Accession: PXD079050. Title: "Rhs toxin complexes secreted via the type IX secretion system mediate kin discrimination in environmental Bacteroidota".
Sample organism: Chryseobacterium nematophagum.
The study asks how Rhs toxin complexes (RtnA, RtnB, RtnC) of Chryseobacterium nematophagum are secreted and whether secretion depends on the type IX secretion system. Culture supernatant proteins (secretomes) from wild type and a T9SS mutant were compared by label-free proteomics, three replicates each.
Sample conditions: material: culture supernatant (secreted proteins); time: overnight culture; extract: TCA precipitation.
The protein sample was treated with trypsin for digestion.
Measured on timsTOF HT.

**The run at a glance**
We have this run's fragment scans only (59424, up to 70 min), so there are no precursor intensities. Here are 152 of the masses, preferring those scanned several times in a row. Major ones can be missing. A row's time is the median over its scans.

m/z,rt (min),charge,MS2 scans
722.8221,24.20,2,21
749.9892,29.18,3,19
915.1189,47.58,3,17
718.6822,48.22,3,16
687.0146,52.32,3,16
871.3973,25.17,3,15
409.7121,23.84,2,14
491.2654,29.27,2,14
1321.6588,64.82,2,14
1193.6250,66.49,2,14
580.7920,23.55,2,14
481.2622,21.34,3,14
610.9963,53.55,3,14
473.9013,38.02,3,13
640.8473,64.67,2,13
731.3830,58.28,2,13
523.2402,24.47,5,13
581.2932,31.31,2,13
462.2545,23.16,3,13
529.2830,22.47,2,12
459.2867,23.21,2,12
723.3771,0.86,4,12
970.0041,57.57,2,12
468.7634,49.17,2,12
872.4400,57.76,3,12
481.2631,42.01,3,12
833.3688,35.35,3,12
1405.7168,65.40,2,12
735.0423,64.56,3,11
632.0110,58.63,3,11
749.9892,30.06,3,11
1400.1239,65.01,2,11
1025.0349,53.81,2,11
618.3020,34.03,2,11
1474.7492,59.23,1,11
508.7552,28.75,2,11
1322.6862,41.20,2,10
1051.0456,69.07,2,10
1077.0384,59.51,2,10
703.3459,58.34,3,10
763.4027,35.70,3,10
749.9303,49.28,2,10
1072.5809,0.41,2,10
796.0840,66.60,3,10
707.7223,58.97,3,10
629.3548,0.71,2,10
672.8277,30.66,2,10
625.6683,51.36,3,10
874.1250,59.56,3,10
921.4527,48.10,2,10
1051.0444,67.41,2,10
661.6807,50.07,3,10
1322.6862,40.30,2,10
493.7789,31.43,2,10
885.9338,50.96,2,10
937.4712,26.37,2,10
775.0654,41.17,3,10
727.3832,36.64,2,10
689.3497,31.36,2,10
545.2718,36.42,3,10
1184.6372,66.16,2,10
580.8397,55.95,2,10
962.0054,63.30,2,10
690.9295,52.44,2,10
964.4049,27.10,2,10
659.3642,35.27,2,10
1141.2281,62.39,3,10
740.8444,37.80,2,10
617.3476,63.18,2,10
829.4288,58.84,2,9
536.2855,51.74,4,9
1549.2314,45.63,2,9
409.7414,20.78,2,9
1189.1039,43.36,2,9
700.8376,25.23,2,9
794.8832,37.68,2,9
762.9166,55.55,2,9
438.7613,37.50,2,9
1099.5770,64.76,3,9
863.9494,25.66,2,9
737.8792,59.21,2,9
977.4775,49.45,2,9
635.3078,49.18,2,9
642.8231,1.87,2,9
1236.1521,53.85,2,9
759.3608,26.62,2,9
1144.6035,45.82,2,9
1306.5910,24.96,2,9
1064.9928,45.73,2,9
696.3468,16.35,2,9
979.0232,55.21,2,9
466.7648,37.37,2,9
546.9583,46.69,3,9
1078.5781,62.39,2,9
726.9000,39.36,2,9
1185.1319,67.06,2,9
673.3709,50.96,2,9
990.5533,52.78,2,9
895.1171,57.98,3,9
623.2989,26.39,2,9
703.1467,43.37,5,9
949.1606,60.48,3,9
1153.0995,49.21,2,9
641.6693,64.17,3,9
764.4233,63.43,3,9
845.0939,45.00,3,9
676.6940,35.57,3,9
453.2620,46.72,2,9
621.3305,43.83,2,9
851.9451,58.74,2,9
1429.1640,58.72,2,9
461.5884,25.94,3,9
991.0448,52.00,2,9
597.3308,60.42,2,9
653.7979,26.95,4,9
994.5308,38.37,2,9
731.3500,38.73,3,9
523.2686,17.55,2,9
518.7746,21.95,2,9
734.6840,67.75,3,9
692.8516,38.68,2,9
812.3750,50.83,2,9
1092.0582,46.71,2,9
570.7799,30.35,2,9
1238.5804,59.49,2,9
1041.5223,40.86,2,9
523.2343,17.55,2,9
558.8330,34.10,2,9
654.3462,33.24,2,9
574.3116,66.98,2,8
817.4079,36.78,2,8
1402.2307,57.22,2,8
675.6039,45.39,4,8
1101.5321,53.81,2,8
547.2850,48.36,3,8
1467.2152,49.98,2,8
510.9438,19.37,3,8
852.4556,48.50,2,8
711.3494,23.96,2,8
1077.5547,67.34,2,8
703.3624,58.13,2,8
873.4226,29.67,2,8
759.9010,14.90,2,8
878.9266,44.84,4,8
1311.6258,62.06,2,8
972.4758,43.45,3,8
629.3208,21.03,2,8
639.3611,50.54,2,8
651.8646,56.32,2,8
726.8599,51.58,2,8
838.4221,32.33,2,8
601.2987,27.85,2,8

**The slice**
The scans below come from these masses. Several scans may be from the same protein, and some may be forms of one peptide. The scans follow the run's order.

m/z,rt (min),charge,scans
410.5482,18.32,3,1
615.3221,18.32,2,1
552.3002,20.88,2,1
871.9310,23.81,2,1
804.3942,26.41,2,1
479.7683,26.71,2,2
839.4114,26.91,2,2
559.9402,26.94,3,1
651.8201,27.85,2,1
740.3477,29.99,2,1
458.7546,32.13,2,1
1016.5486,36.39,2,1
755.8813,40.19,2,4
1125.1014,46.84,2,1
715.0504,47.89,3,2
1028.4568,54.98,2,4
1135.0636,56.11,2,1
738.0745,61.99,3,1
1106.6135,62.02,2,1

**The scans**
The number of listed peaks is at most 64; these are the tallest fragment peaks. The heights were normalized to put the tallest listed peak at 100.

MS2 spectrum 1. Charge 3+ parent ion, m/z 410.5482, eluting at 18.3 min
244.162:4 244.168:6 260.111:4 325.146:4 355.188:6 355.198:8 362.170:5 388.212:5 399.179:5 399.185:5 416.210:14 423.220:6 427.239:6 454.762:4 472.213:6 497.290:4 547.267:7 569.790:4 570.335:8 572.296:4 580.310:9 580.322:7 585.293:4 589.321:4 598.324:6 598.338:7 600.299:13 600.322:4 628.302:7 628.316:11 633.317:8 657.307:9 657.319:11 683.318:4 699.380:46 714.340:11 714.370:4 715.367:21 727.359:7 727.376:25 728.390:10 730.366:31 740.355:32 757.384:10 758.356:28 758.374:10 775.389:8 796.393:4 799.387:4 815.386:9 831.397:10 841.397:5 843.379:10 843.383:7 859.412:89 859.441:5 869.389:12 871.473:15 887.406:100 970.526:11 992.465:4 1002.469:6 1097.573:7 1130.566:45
Likeliest peptide: VC[+57.0215]VRPSGTEPK (fairly confident, 95%)
Source protein: Phospho-sugar mutase (D1632_11660, A0A3M7L8J5)
Annotated peaks:
244.168,y2
260.111,b2
355.198,y3-H2O
427.239,y8-H2O^2+
600.299,y6-H2O
699.380,b6
715.367,y7
871.473,y8
970.526,y9
1130.566,y10

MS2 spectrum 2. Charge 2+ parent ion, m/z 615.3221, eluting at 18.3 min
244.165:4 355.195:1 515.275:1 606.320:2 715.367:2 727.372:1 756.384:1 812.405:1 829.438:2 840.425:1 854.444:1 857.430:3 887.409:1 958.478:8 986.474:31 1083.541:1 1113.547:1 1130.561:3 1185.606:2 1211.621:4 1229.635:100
Same neutral mass as scan 1, at another charge and at about the same time. The peaks in common include scan 1's y2, y7 and y10.
Likeliest peptide: VC[+57.0215]VRPSGTEPK (confident, 99%)
Source protein: Phospho-sugar mutase (D1632_11660, A0A3M7L8J5)
Annotated peaks:
244.165,y2
355.195,y3-H2O
515.275,b4
606.320,precursor-H2O^2+
715.367,y7
756.384,b7
829.438,a8
854.444,y8-NH3
857.430,b8
958.478,a9
986.474,b9
1083.541,b10
1113.547,y10-NH3
1130.561,y10
1229.635,precursor

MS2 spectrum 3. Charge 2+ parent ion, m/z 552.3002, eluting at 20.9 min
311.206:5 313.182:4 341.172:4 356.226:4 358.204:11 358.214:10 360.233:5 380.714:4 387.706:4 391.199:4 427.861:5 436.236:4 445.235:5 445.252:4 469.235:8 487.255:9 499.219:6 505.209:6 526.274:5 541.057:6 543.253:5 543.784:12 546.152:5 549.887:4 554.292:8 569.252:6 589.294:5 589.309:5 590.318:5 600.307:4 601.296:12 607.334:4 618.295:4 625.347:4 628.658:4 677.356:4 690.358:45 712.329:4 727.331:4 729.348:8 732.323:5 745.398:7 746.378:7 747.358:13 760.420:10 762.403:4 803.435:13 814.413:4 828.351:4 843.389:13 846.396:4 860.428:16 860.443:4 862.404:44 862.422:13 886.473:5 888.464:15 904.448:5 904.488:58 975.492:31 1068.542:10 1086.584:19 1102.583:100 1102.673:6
Likeliest peptide: KLNFNENPK (confident, 99%)
Source protein: LysR family transcriptional regulator (D1631_04525, A0A3M7TE36)
Annotated peaks:
356.226,b3
358.204,y3
469.235,y4-H2O
487.255,y4
543.784,precursor-NH3^2+
600.307,b5-NH3
601.296,y5
729.348,b6-NH3
746.378,b6
843.389,b7-NH3
860.428,b7
862.404,y7
975.492,y8

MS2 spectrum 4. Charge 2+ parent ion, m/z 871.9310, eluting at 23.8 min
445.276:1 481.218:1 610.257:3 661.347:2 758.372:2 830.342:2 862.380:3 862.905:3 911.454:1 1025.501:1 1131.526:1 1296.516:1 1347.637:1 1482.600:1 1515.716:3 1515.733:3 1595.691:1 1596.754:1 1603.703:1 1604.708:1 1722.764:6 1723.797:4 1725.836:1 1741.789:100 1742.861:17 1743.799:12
Likeliest peptide: LNPAHGQPWHNC[+57.0215]AIK (fairly confident, 90%)
Source protein: Uncharacterized protein (D1632_03055, A0A3M7LFT5)
Annotated peaks:
758.372,y13^2+
1025.501,y8
1347.637,y11
1515.733,y13
1596.754,b14
1742.861,precursor

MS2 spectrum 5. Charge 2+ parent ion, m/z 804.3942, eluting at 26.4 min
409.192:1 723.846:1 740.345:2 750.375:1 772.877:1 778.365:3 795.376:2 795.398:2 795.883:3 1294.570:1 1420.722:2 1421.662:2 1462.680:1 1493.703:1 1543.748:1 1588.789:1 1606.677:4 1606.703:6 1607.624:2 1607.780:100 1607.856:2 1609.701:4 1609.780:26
Likeliest peptide: KGKEGAEEIQEMMK (tentative, 60%)
Source protein: Phospho-sugar mutase (D1632_11660, A0A3M7L8J5), if the peptide is right
Annotated peaks:
409.192,y3
740.345,y13^2+
795.376,precursor-H2O^2+
795.883,precursor-NH3^2+
1294.570,y11
1462.680,y13-NH3
1607.780,precursor

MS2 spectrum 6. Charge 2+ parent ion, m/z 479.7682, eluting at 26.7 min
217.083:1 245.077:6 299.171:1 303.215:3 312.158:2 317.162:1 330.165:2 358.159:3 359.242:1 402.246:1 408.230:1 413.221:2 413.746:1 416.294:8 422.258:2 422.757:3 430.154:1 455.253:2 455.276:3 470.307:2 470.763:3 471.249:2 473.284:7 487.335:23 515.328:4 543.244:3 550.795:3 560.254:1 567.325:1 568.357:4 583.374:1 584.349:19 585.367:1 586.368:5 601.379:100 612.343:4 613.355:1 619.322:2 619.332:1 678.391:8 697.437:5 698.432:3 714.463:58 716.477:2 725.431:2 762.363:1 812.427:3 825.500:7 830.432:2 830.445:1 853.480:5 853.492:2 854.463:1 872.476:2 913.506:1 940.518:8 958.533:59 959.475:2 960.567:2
Likeliest peptide: DEINALKR (leaning, 75%)
Annotated peaks:
217.083,a2
245.077,b2
299.171,int INA
303.215,y2
330.165,a3
358.159,b3
413.746,y7-NH3^2+
416.294,y3
422.258,y7^2+
470.307,y4-NH3
470.763,precursor-H2O^2+
487.335,y4
543.244,b5
584.349,y5-NH3
601.379,y5
697.437,y6-NH3
714.463,y6
825.500,y7-H2O
958.533,precursor

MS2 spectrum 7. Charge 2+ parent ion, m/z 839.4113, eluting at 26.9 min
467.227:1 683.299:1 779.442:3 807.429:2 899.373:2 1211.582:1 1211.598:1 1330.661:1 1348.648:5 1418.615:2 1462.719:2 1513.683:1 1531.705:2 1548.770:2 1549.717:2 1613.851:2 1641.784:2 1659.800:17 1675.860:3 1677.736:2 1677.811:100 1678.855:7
Likeliest peptide: ESIHSETDFRDTLK (fairly confident, 90%)
Source protein: Phospho-sugar mutase (D1632_11660, A0A3M7L8J5)
Annotated peaks:
467.227,b4
683.299,b6
779.442,y6
899.373,b8
1211.598,y10
1348.648,y11
1418.615,b12
1513.683,b13-H2O
1531.705,b13
1548.770,y13
1677.811,precursor

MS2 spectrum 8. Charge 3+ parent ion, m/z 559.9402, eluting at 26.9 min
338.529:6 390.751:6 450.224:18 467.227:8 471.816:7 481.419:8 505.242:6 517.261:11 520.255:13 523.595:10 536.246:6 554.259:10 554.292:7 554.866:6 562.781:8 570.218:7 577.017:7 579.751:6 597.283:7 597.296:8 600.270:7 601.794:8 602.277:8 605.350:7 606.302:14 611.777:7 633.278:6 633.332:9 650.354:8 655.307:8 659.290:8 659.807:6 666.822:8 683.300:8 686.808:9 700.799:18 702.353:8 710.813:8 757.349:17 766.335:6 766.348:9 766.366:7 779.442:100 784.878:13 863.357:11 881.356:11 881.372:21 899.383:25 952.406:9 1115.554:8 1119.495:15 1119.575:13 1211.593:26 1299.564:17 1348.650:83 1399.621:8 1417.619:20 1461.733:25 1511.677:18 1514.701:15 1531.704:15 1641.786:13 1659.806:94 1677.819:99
Same neutral mass as scan 7, in a different charge state and at about the same time. The peaks in common include scan 7's b4, b6, b8, b13, y6, y10 and y11.
Likeliest peptide: ESIHSETDFRDTLK (confident, 99%)
Source protein: Phospho-sugar mutase (D1632_11660, A0A3M7L8J5)
Annotated peaks:
450.224,y11^3+
467.227,b4
520.255,int TDFR
536.246,b5-H2O
554.259,b5
562.781,y9^2+
597.296,y10-H2O^2+
606.302,y10^2+
655.307,a6
659.290,b11^2+
683.300,b6
757.349,b13-H2O^2+
766.335,b7-H2O
766.348,b13^2+
779.442,y6
881.356,b8-H2O
899.383,b8
1211.593,y10
1299.564,b11-H2O
1348.650,y11
1461.733,y12
1531.704,b13
1677.819,precursor

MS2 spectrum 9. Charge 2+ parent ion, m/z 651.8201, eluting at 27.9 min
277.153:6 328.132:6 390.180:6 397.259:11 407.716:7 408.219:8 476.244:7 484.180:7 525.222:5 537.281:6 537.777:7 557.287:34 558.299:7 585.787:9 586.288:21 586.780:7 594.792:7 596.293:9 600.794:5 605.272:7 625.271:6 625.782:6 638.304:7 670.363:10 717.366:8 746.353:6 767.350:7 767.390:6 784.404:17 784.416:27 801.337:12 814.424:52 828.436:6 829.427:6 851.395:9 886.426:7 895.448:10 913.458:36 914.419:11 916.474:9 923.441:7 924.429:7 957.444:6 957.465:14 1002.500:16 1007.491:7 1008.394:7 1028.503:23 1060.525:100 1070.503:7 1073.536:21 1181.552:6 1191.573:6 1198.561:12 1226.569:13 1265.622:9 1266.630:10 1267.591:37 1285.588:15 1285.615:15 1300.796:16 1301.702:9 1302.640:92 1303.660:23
Likeliest peptide: NQFENIC[+57.0215]HLK (confident, 99%)
Source protein: LysR family transcriptional regulator (D1631_04525, A0A3M7TE36)
Annotated peaks:
390.180,b3
397.259,y3
525.222,int NIC[+57.0215]H
557.287,y4
585.787,y9-H2O^2+
586.288,y9-NH3^2+
594.792,y9^2+
670.363,y5
746.353,b6
767.390,y6-NH3
784.416,y6
895.448,y7-H2O
913.458,y7
1060.525,y8

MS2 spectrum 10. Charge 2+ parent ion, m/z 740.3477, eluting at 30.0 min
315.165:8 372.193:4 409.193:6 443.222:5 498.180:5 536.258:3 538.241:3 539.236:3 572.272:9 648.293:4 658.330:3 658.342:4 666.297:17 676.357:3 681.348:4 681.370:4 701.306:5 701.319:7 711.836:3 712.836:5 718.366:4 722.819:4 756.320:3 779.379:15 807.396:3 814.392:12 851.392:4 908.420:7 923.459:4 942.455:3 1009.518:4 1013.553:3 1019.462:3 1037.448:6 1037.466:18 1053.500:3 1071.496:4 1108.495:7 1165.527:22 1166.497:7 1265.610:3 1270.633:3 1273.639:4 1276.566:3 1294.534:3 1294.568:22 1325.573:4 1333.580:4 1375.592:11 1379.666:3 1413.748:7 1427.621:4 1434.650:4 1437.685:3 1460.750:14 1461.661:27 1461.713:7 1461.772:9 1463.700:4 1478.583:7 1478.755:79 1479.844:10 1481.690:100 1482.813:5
Likeliest peptide: GKEGAEEIQEMMK (confident, 99%)
Source protein: Phospho-sugar mutase (D1632_11660, A0A3M7L8J5)
Annotated peaks:
315.165,b3
372.193,b4
409.193,y3
443.222,b5
536.258,b10^2+
538.241,y4
572.272,b6
648.293,y5-H2O
666.297,y5
701.306,b7
711.836,y12^2+
779.379,y6
814.392,b8
908.420,y7
942.455,b9
1019.462,y8-H2O
1037.466,y8
1053.500,b10-H2O
1071.496,b10
1108.495,y9
1165.527,y10
1276.566,y11-H2O
1294.568,y11
1333.580,b12

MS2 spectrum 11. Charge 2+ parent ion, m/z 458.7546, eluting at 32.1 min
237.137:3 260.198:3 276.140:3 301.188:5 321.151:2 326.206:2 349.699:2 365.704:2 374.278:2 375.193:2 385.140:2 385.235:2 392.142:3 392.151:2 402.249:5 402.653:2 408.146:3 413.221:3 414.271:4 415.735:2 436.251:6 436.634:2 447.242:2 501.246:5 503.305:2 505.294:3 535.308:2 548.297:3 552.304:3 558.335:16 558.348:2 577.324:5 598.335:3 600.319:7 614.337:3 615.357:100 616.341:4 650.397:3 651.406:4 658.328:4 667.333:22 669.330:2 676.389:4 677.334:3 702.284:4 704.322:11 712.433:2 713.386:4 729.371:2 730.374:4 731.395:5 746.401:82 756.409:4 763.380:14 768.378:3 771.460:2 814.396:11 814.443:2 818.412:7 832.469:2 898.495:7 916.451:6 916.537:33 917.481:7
Likeliest peptide: GIMGVGINR (fairly confident, 95%)
Source protein: Phospho-sugar mutase (D1632_11660, A0A3M7L8J5)
Annotated peaks:
402.249,y3
558.335,y5
598.335,y6-NH3
615.357,y6
729.371,y7-NH3
746.401,y7

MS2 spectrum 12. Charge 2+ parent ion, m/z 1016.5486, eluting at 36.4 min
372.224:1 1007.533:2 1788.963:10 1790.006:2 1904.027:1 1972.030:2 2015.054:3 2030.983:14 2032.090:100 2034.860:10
Likeliest peptide: KLNFNENPKEFVSIKPQ (tentative, 60%)
Source protein: LysR family transcriptional regulator (D1631_04525, A0A3M7TE36), if the peptide is right
Annotated peaks:
372.224,y3
1007.533,precursor-H2O^2+
1788.963,b15
1904.027,y16
2032.090,precursor

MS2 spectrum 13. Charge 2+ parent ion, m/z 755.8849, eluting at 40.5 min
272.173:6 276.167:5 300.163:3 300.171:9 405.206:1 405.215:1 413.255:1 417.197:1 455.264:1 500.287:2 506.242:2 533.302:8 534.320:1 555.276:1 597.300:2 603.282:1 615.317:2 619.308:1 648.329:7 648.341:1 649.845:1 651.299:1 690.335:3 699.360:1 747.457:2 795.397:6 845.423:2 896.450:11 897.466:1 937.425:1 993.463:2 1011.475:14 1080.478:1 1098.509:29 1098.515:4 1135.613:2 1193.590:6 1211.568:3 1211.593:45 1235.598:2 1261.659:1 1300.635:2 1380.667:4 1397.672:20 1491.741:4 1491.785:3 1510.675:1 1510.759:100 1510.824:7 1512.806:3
Likeliest peptide: LWLSDTFDKETR (confident, 99%)
Source protein: Phospho-sugar mutase (D1632_11660, A0A3M7L8J5)
Annotated peaks:
272.173,a2
276.167,y2
300.171,b2
405.206,y3
413.255,b3
417.197,int LSDT
500.287,b4
506.242,y8^2+
533.302,y4
597.300,b5-H2O
615.317,b5
648.329,y5
690.335,y11-H2O^2+
795.397,y6
845.423,b7-H2O
896.450,y7
993.463,y8-H2O
1011.475,y8
1098.509,y9
1193.590,y10-H2O
1211.593,y10
1235.598,b10
1397.672,y11
1510.759,precursor

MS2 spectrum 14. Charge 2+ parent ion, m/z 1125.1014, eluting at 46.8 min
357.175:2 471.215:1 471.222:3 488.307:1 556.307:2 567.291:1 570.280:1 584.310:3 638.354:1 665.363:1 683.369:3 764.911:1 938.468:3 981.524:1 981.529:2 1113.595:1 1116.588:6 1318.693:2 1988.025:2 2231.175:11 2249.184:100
Likeliest peptide: ENLNIVFTSIHGTTYTTIPK (fairly confident, 90%)
Source protein: Phospho-sugar mutase (D1632_11660, A0A3M7L8J5)
Annotated peaks:
357.175,b3
471.222,b4
556.307,a5
584.310,b5
665.363,b6-H2O
683.369,b6
938.468,b17-NH3^2+
981.524,y9
1113.595,b10-H2O
1116.588,precursor-NH3^2+
1318.693,y12
1988.025,b18-H2O
2249.184,precursor

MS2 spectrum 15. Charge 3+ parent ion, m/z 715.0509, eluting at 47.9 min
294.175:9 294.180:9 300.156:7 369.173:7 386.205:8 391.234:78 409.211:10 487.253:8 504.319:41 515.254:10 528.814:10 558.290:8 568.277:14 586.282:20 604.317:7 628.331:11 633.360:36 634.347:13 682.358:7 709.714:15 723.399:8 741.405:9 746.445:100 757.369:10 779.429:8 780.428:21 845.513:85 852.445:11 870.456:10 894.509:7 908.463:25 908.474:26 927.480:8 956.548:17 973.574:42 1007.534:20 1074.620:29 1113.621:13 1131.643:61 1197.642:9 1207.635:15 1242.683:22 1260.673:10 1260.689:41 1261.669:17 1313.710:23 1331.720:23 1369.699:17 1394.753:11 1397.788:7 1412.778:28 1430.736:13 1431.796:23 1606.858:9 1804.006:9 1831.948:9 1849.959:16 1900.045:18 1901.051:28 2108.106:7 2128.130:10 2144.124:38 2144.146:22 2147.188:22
Likeliest peptide: ENPPKELAGSLVEEIKDFK (fairly confident, 90%)
Source protein: Phospho-sugar mutase (D1632_11660, A0A3M7L8J5)
Annotated peaks:
294.180,y2
409.211,y3
633.360,y5-NH3
779.429,y6
780.428,y14-H2O^2+
908.474,y7
1007.534,y8
1207.635,y10
1431.796,y13-NH3
1606.858,b15
1831.948,b17-H2O
1849.959,b17
1900.045,y17
1901.051,y17 isotope

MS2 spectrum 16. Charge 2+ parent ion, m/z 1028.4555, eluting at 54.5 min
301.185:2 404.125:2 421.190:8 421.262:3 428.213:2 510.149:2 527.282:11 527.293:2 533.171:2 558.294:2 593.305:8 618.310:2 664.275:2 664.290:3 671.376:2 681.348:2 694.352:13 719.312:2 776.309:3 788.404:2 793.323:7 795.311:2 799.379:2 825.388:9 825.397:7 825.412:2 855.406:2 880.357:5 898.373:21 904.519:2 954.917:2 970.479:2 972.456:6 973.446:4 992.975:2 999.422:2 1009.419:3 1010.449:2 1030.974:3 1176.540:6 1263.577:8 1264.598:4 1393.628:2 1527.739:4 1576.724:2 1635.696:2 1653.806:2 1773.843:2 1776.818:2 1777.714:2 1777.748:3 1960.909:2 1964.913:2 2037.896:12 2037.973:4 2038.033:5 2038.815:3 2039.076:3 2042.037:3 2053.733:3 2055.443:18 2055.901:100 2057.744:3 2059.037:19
Likeliest peptide: FIC[+57.0215]GGEESFGFMTGDFVR (confident, 99%)
Source protein: Phospho-sugar mutase (D1632_11660, A0A3M7L8J5)
Annotated peaks:
404.125,int C[+57.0215]GGE
421.190,b3
421.262,y3
593.305,y5
664.275,b6
694.352,y6
793.323,b7
825.388,y7
880.357,b8
898.373,y16^2+
954.917,y17^2+
972.456,y8
1009.419,b9-H2O
1176.540,y10
1263.577,y11
1635.696,y15
1777.714,y16-H2O
2055.901,precursor

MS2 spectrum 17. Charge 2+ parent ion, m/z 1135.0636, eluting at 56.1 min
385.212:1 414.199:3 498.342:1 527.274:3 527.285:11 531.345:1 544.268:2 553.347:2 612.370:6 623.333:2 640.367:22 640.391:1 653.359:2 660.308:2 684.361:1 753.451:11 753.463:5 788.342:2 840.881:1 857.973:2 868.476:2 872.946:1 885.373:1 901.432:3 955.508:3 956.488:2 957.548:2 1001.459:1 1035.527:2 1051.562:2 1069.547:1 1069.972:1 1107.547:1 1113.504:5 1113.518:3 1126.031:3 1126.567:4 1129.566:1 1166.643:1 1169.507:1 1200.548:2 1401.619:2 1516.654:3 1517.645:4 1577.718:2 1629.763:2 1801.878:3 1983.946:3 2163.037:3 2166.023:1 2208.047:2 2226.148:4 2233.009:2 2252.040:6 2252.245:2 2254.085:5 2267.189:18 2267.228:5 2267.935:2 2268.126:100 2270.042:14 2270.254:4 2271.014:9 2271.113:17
Likeliest peptide: DAVQLLIDSNSPDLEDSFYK (fairly confident, 90%)
Source protein: Phospho-sugar mutase (D1632_11660, A0A3M7L8J5)
Annotated peaks:
414.199,b4
527.285,b5
544.268,y4
612.370,a6
623.333,b6-NH3
640.367,b6
753.451,b7
788.342,y6
868.476,b8
901.432,y7
955.508,b9
1051.562,b10-H2O
1069.547,b10
1113.504,y9
1126.031,precursor-H2O^2+
1200.548,y10
1401.619,y12
1516.654,y13
1517.645,y13 isotope
1983.946,y17

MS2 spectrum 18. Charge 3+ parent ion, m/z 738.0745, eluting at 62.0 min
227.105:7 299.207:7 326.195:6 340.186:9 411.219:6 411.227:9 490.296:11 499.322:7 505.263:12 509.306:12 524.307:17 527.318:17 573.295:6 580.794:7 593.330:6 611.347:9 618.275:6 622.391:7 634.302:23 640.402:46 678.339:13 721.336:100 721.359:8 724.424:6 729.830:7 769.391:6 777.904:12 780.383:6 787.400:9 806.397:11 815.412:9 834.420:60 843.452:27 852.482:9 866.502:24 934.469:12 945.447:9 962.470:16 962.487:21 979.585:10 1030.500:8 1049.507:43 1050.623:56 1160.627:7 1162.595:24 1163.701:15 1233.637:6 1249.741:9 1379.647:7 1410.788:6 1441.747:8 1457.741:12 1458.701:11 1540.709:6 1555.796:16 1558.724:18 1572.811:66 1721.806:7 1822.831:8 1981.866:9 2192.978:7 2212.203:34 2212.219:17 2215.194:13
Likeliest peptide: VGGISILPELALSQLSEEQTK (confident, 99%)
Source protein: LysR family transcriptional regulator (D1631_04525, A0A3M7TE36)
Annotated peaks:
340.186,int LPE
411.227,int PELA
499.322,a6
505.263,y4
509.306,b6-H2O
524.307,int PELAL
527.318,b6
573.295,y10-NH3^2+
622.391,b7-H2O
634.302,y5
640.402,b7
721.336,y6
777.904,y14-H2O^2+
834.420,y7
843.452,y15^2+
866.502,b9
945.447,y8-NH3
962.487,y8
979.585,b10
1049.507,y9
1050.623,b11
1162.595,y10
1163.701,b12
1233.637,y11
1457.741,y13-H2O
1555.796,y14-NH3
1572.811,y14
2212.203,precursor

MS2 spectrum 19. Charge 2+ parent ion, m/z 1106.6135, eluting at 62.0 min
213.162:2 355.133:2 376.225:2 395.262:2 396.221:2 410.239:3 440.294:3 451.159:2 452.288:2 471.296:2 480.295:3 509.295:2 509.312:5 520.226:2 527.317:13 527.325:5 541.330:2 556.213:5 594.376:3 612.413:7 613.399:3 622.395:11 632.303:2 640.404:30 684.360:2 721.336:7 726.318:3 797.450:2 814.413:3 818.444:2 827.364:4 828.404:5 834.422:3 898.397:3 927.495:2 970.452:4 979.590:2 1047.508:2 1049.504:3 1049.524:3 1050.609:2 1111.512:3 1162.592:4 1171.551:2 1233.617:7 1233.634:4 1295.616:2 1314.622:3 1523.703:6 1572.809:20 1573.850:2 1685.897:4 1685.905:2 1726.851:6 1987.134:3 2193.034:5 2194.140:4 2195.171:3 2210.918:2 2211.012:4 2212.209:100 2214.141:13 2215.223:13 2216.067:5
The same neutral mass as scan 18, at another charge and at about the same time. The peaks in common include scan 18's b10, b11, y6, y7, y9, y10, y11 and y14.
Likeliest peptide: VGGISILPELALSQLSEEQTK (fairly confident, 90%)
Source protein: LysR family transcriptional regulator (D1631_04525, A0A3M7TE36)
Annotated peaks:
376.225,y3
396.221,b5-H2O
509.312,b6-H2O
527.317,b6
612.413,a7
622.395,b7-H2O
640.404,b7
721.336,y6
834.422,y7
979.590,b10
1049.504,y9
1050.609,b11
1162.592,y10
1233.634,y11
1572.809,y14
1685.897,y15
2212.209,precursor

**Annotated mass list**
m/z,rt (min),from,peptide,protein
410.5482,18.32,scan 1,VC[+57.0215]VRPSGTEPK,Phospho-sugar mutase (A0A3M7L8J5)
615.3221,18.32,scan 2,VC[+57.0215]VRPSGTEPK,Phospho-sugar mutase (A0A3M7L8J5)
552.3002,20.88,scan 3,KLNFNENPK,LysR family transcriptional regulator (A0A3M7TE36)
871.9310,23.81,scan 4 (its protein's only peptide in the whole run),LNPAHGQPWHNC[+57.0215]AIK,Uncharacterized protein (A0A3M7LFT5) (rests on one peptide)
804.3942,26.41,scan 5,KGKEGAEEIQEMMK (uncertain),"Phospho-sugar mutase (A0A3M7L8J5), if the peptide is right"
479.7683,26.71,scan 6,DEINALKR (uncertain),-
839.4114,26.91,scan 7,ESIHSETDFRDTLK,Phospho-sugar mutase (A0A3M7L8J5)
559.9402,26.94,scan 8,ESIHSETDFRDTLK,Phospho-sugar mutase (A0A3M7L8J5)
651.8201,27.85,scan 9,NQFENIC[+57.0215]HLK,LysR family transcriptional regulator (A0A3M7TE36)
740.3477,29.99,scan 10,GKEGAEEIQEMMK,Phospho-sugar mutase (A0A3M7L8J5)
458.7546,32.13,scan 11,GIMGVGINR,Phospho-sugar mutase (A0A3M7L8J5)
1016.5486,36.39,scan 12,KLNFNENPKEFVSIKPQ (uncertain),"LysR family transcriptional regulator (A0A3M7TE36), if the peptide is right"
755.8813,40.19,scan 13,LWLSDTFDKETR,Phospho-sugar mutase (A0A3M7L8J5)
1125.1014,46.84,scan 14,ENLNIVFTSIHGTTYTTIPK,Phospho-sugar mutase (A0A3M7L8J5)
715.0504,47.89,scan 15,ENPPKELAGSLVEEIKDFK,Phospho-sugar mutase (A0A3M7L8J5)
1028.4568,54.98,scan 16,FIC[+57.0215]GGEESFGFMTGDFVR,Phospho-sugar mutase (A0A3M7L8J5)
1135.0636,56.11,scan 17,DAVQLLIDSNSPDLEDSFYK,Phospho-sugar mutase (A0A3M7L8J5)
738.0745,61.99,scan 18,VGGISILPELALSQLSEEQTK,LysR family transcriptional regulator (A0A3M7TE36)
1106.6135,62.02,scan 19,VGGISILPELALSQLSEEQTK,LysR family transcriptional regulator (A0A3M7TE36)

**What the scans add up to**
- Scans 1, 2, 7, 8, 10, 11, 13, 14, 15, 16 and 17: 9 peptides of Phospho-sugar mutase (D1632_11660, A0A3M7L8J5). These scans cover residues 9-40, 51-59, 220-239, 388-405, 455-467, 471-489, 523-533 and 542-555 of its 571 residues. Scan 5 may belong here too.
- Scans 3, 9, 18 and 19: 3 peptides of LysR family transcriptional regulator (D1631_04525, A0A3M7TE36). These scans cover residues 203-212, 238-258 and 300-308 of its 316 residues. Scan 12 may belong here too.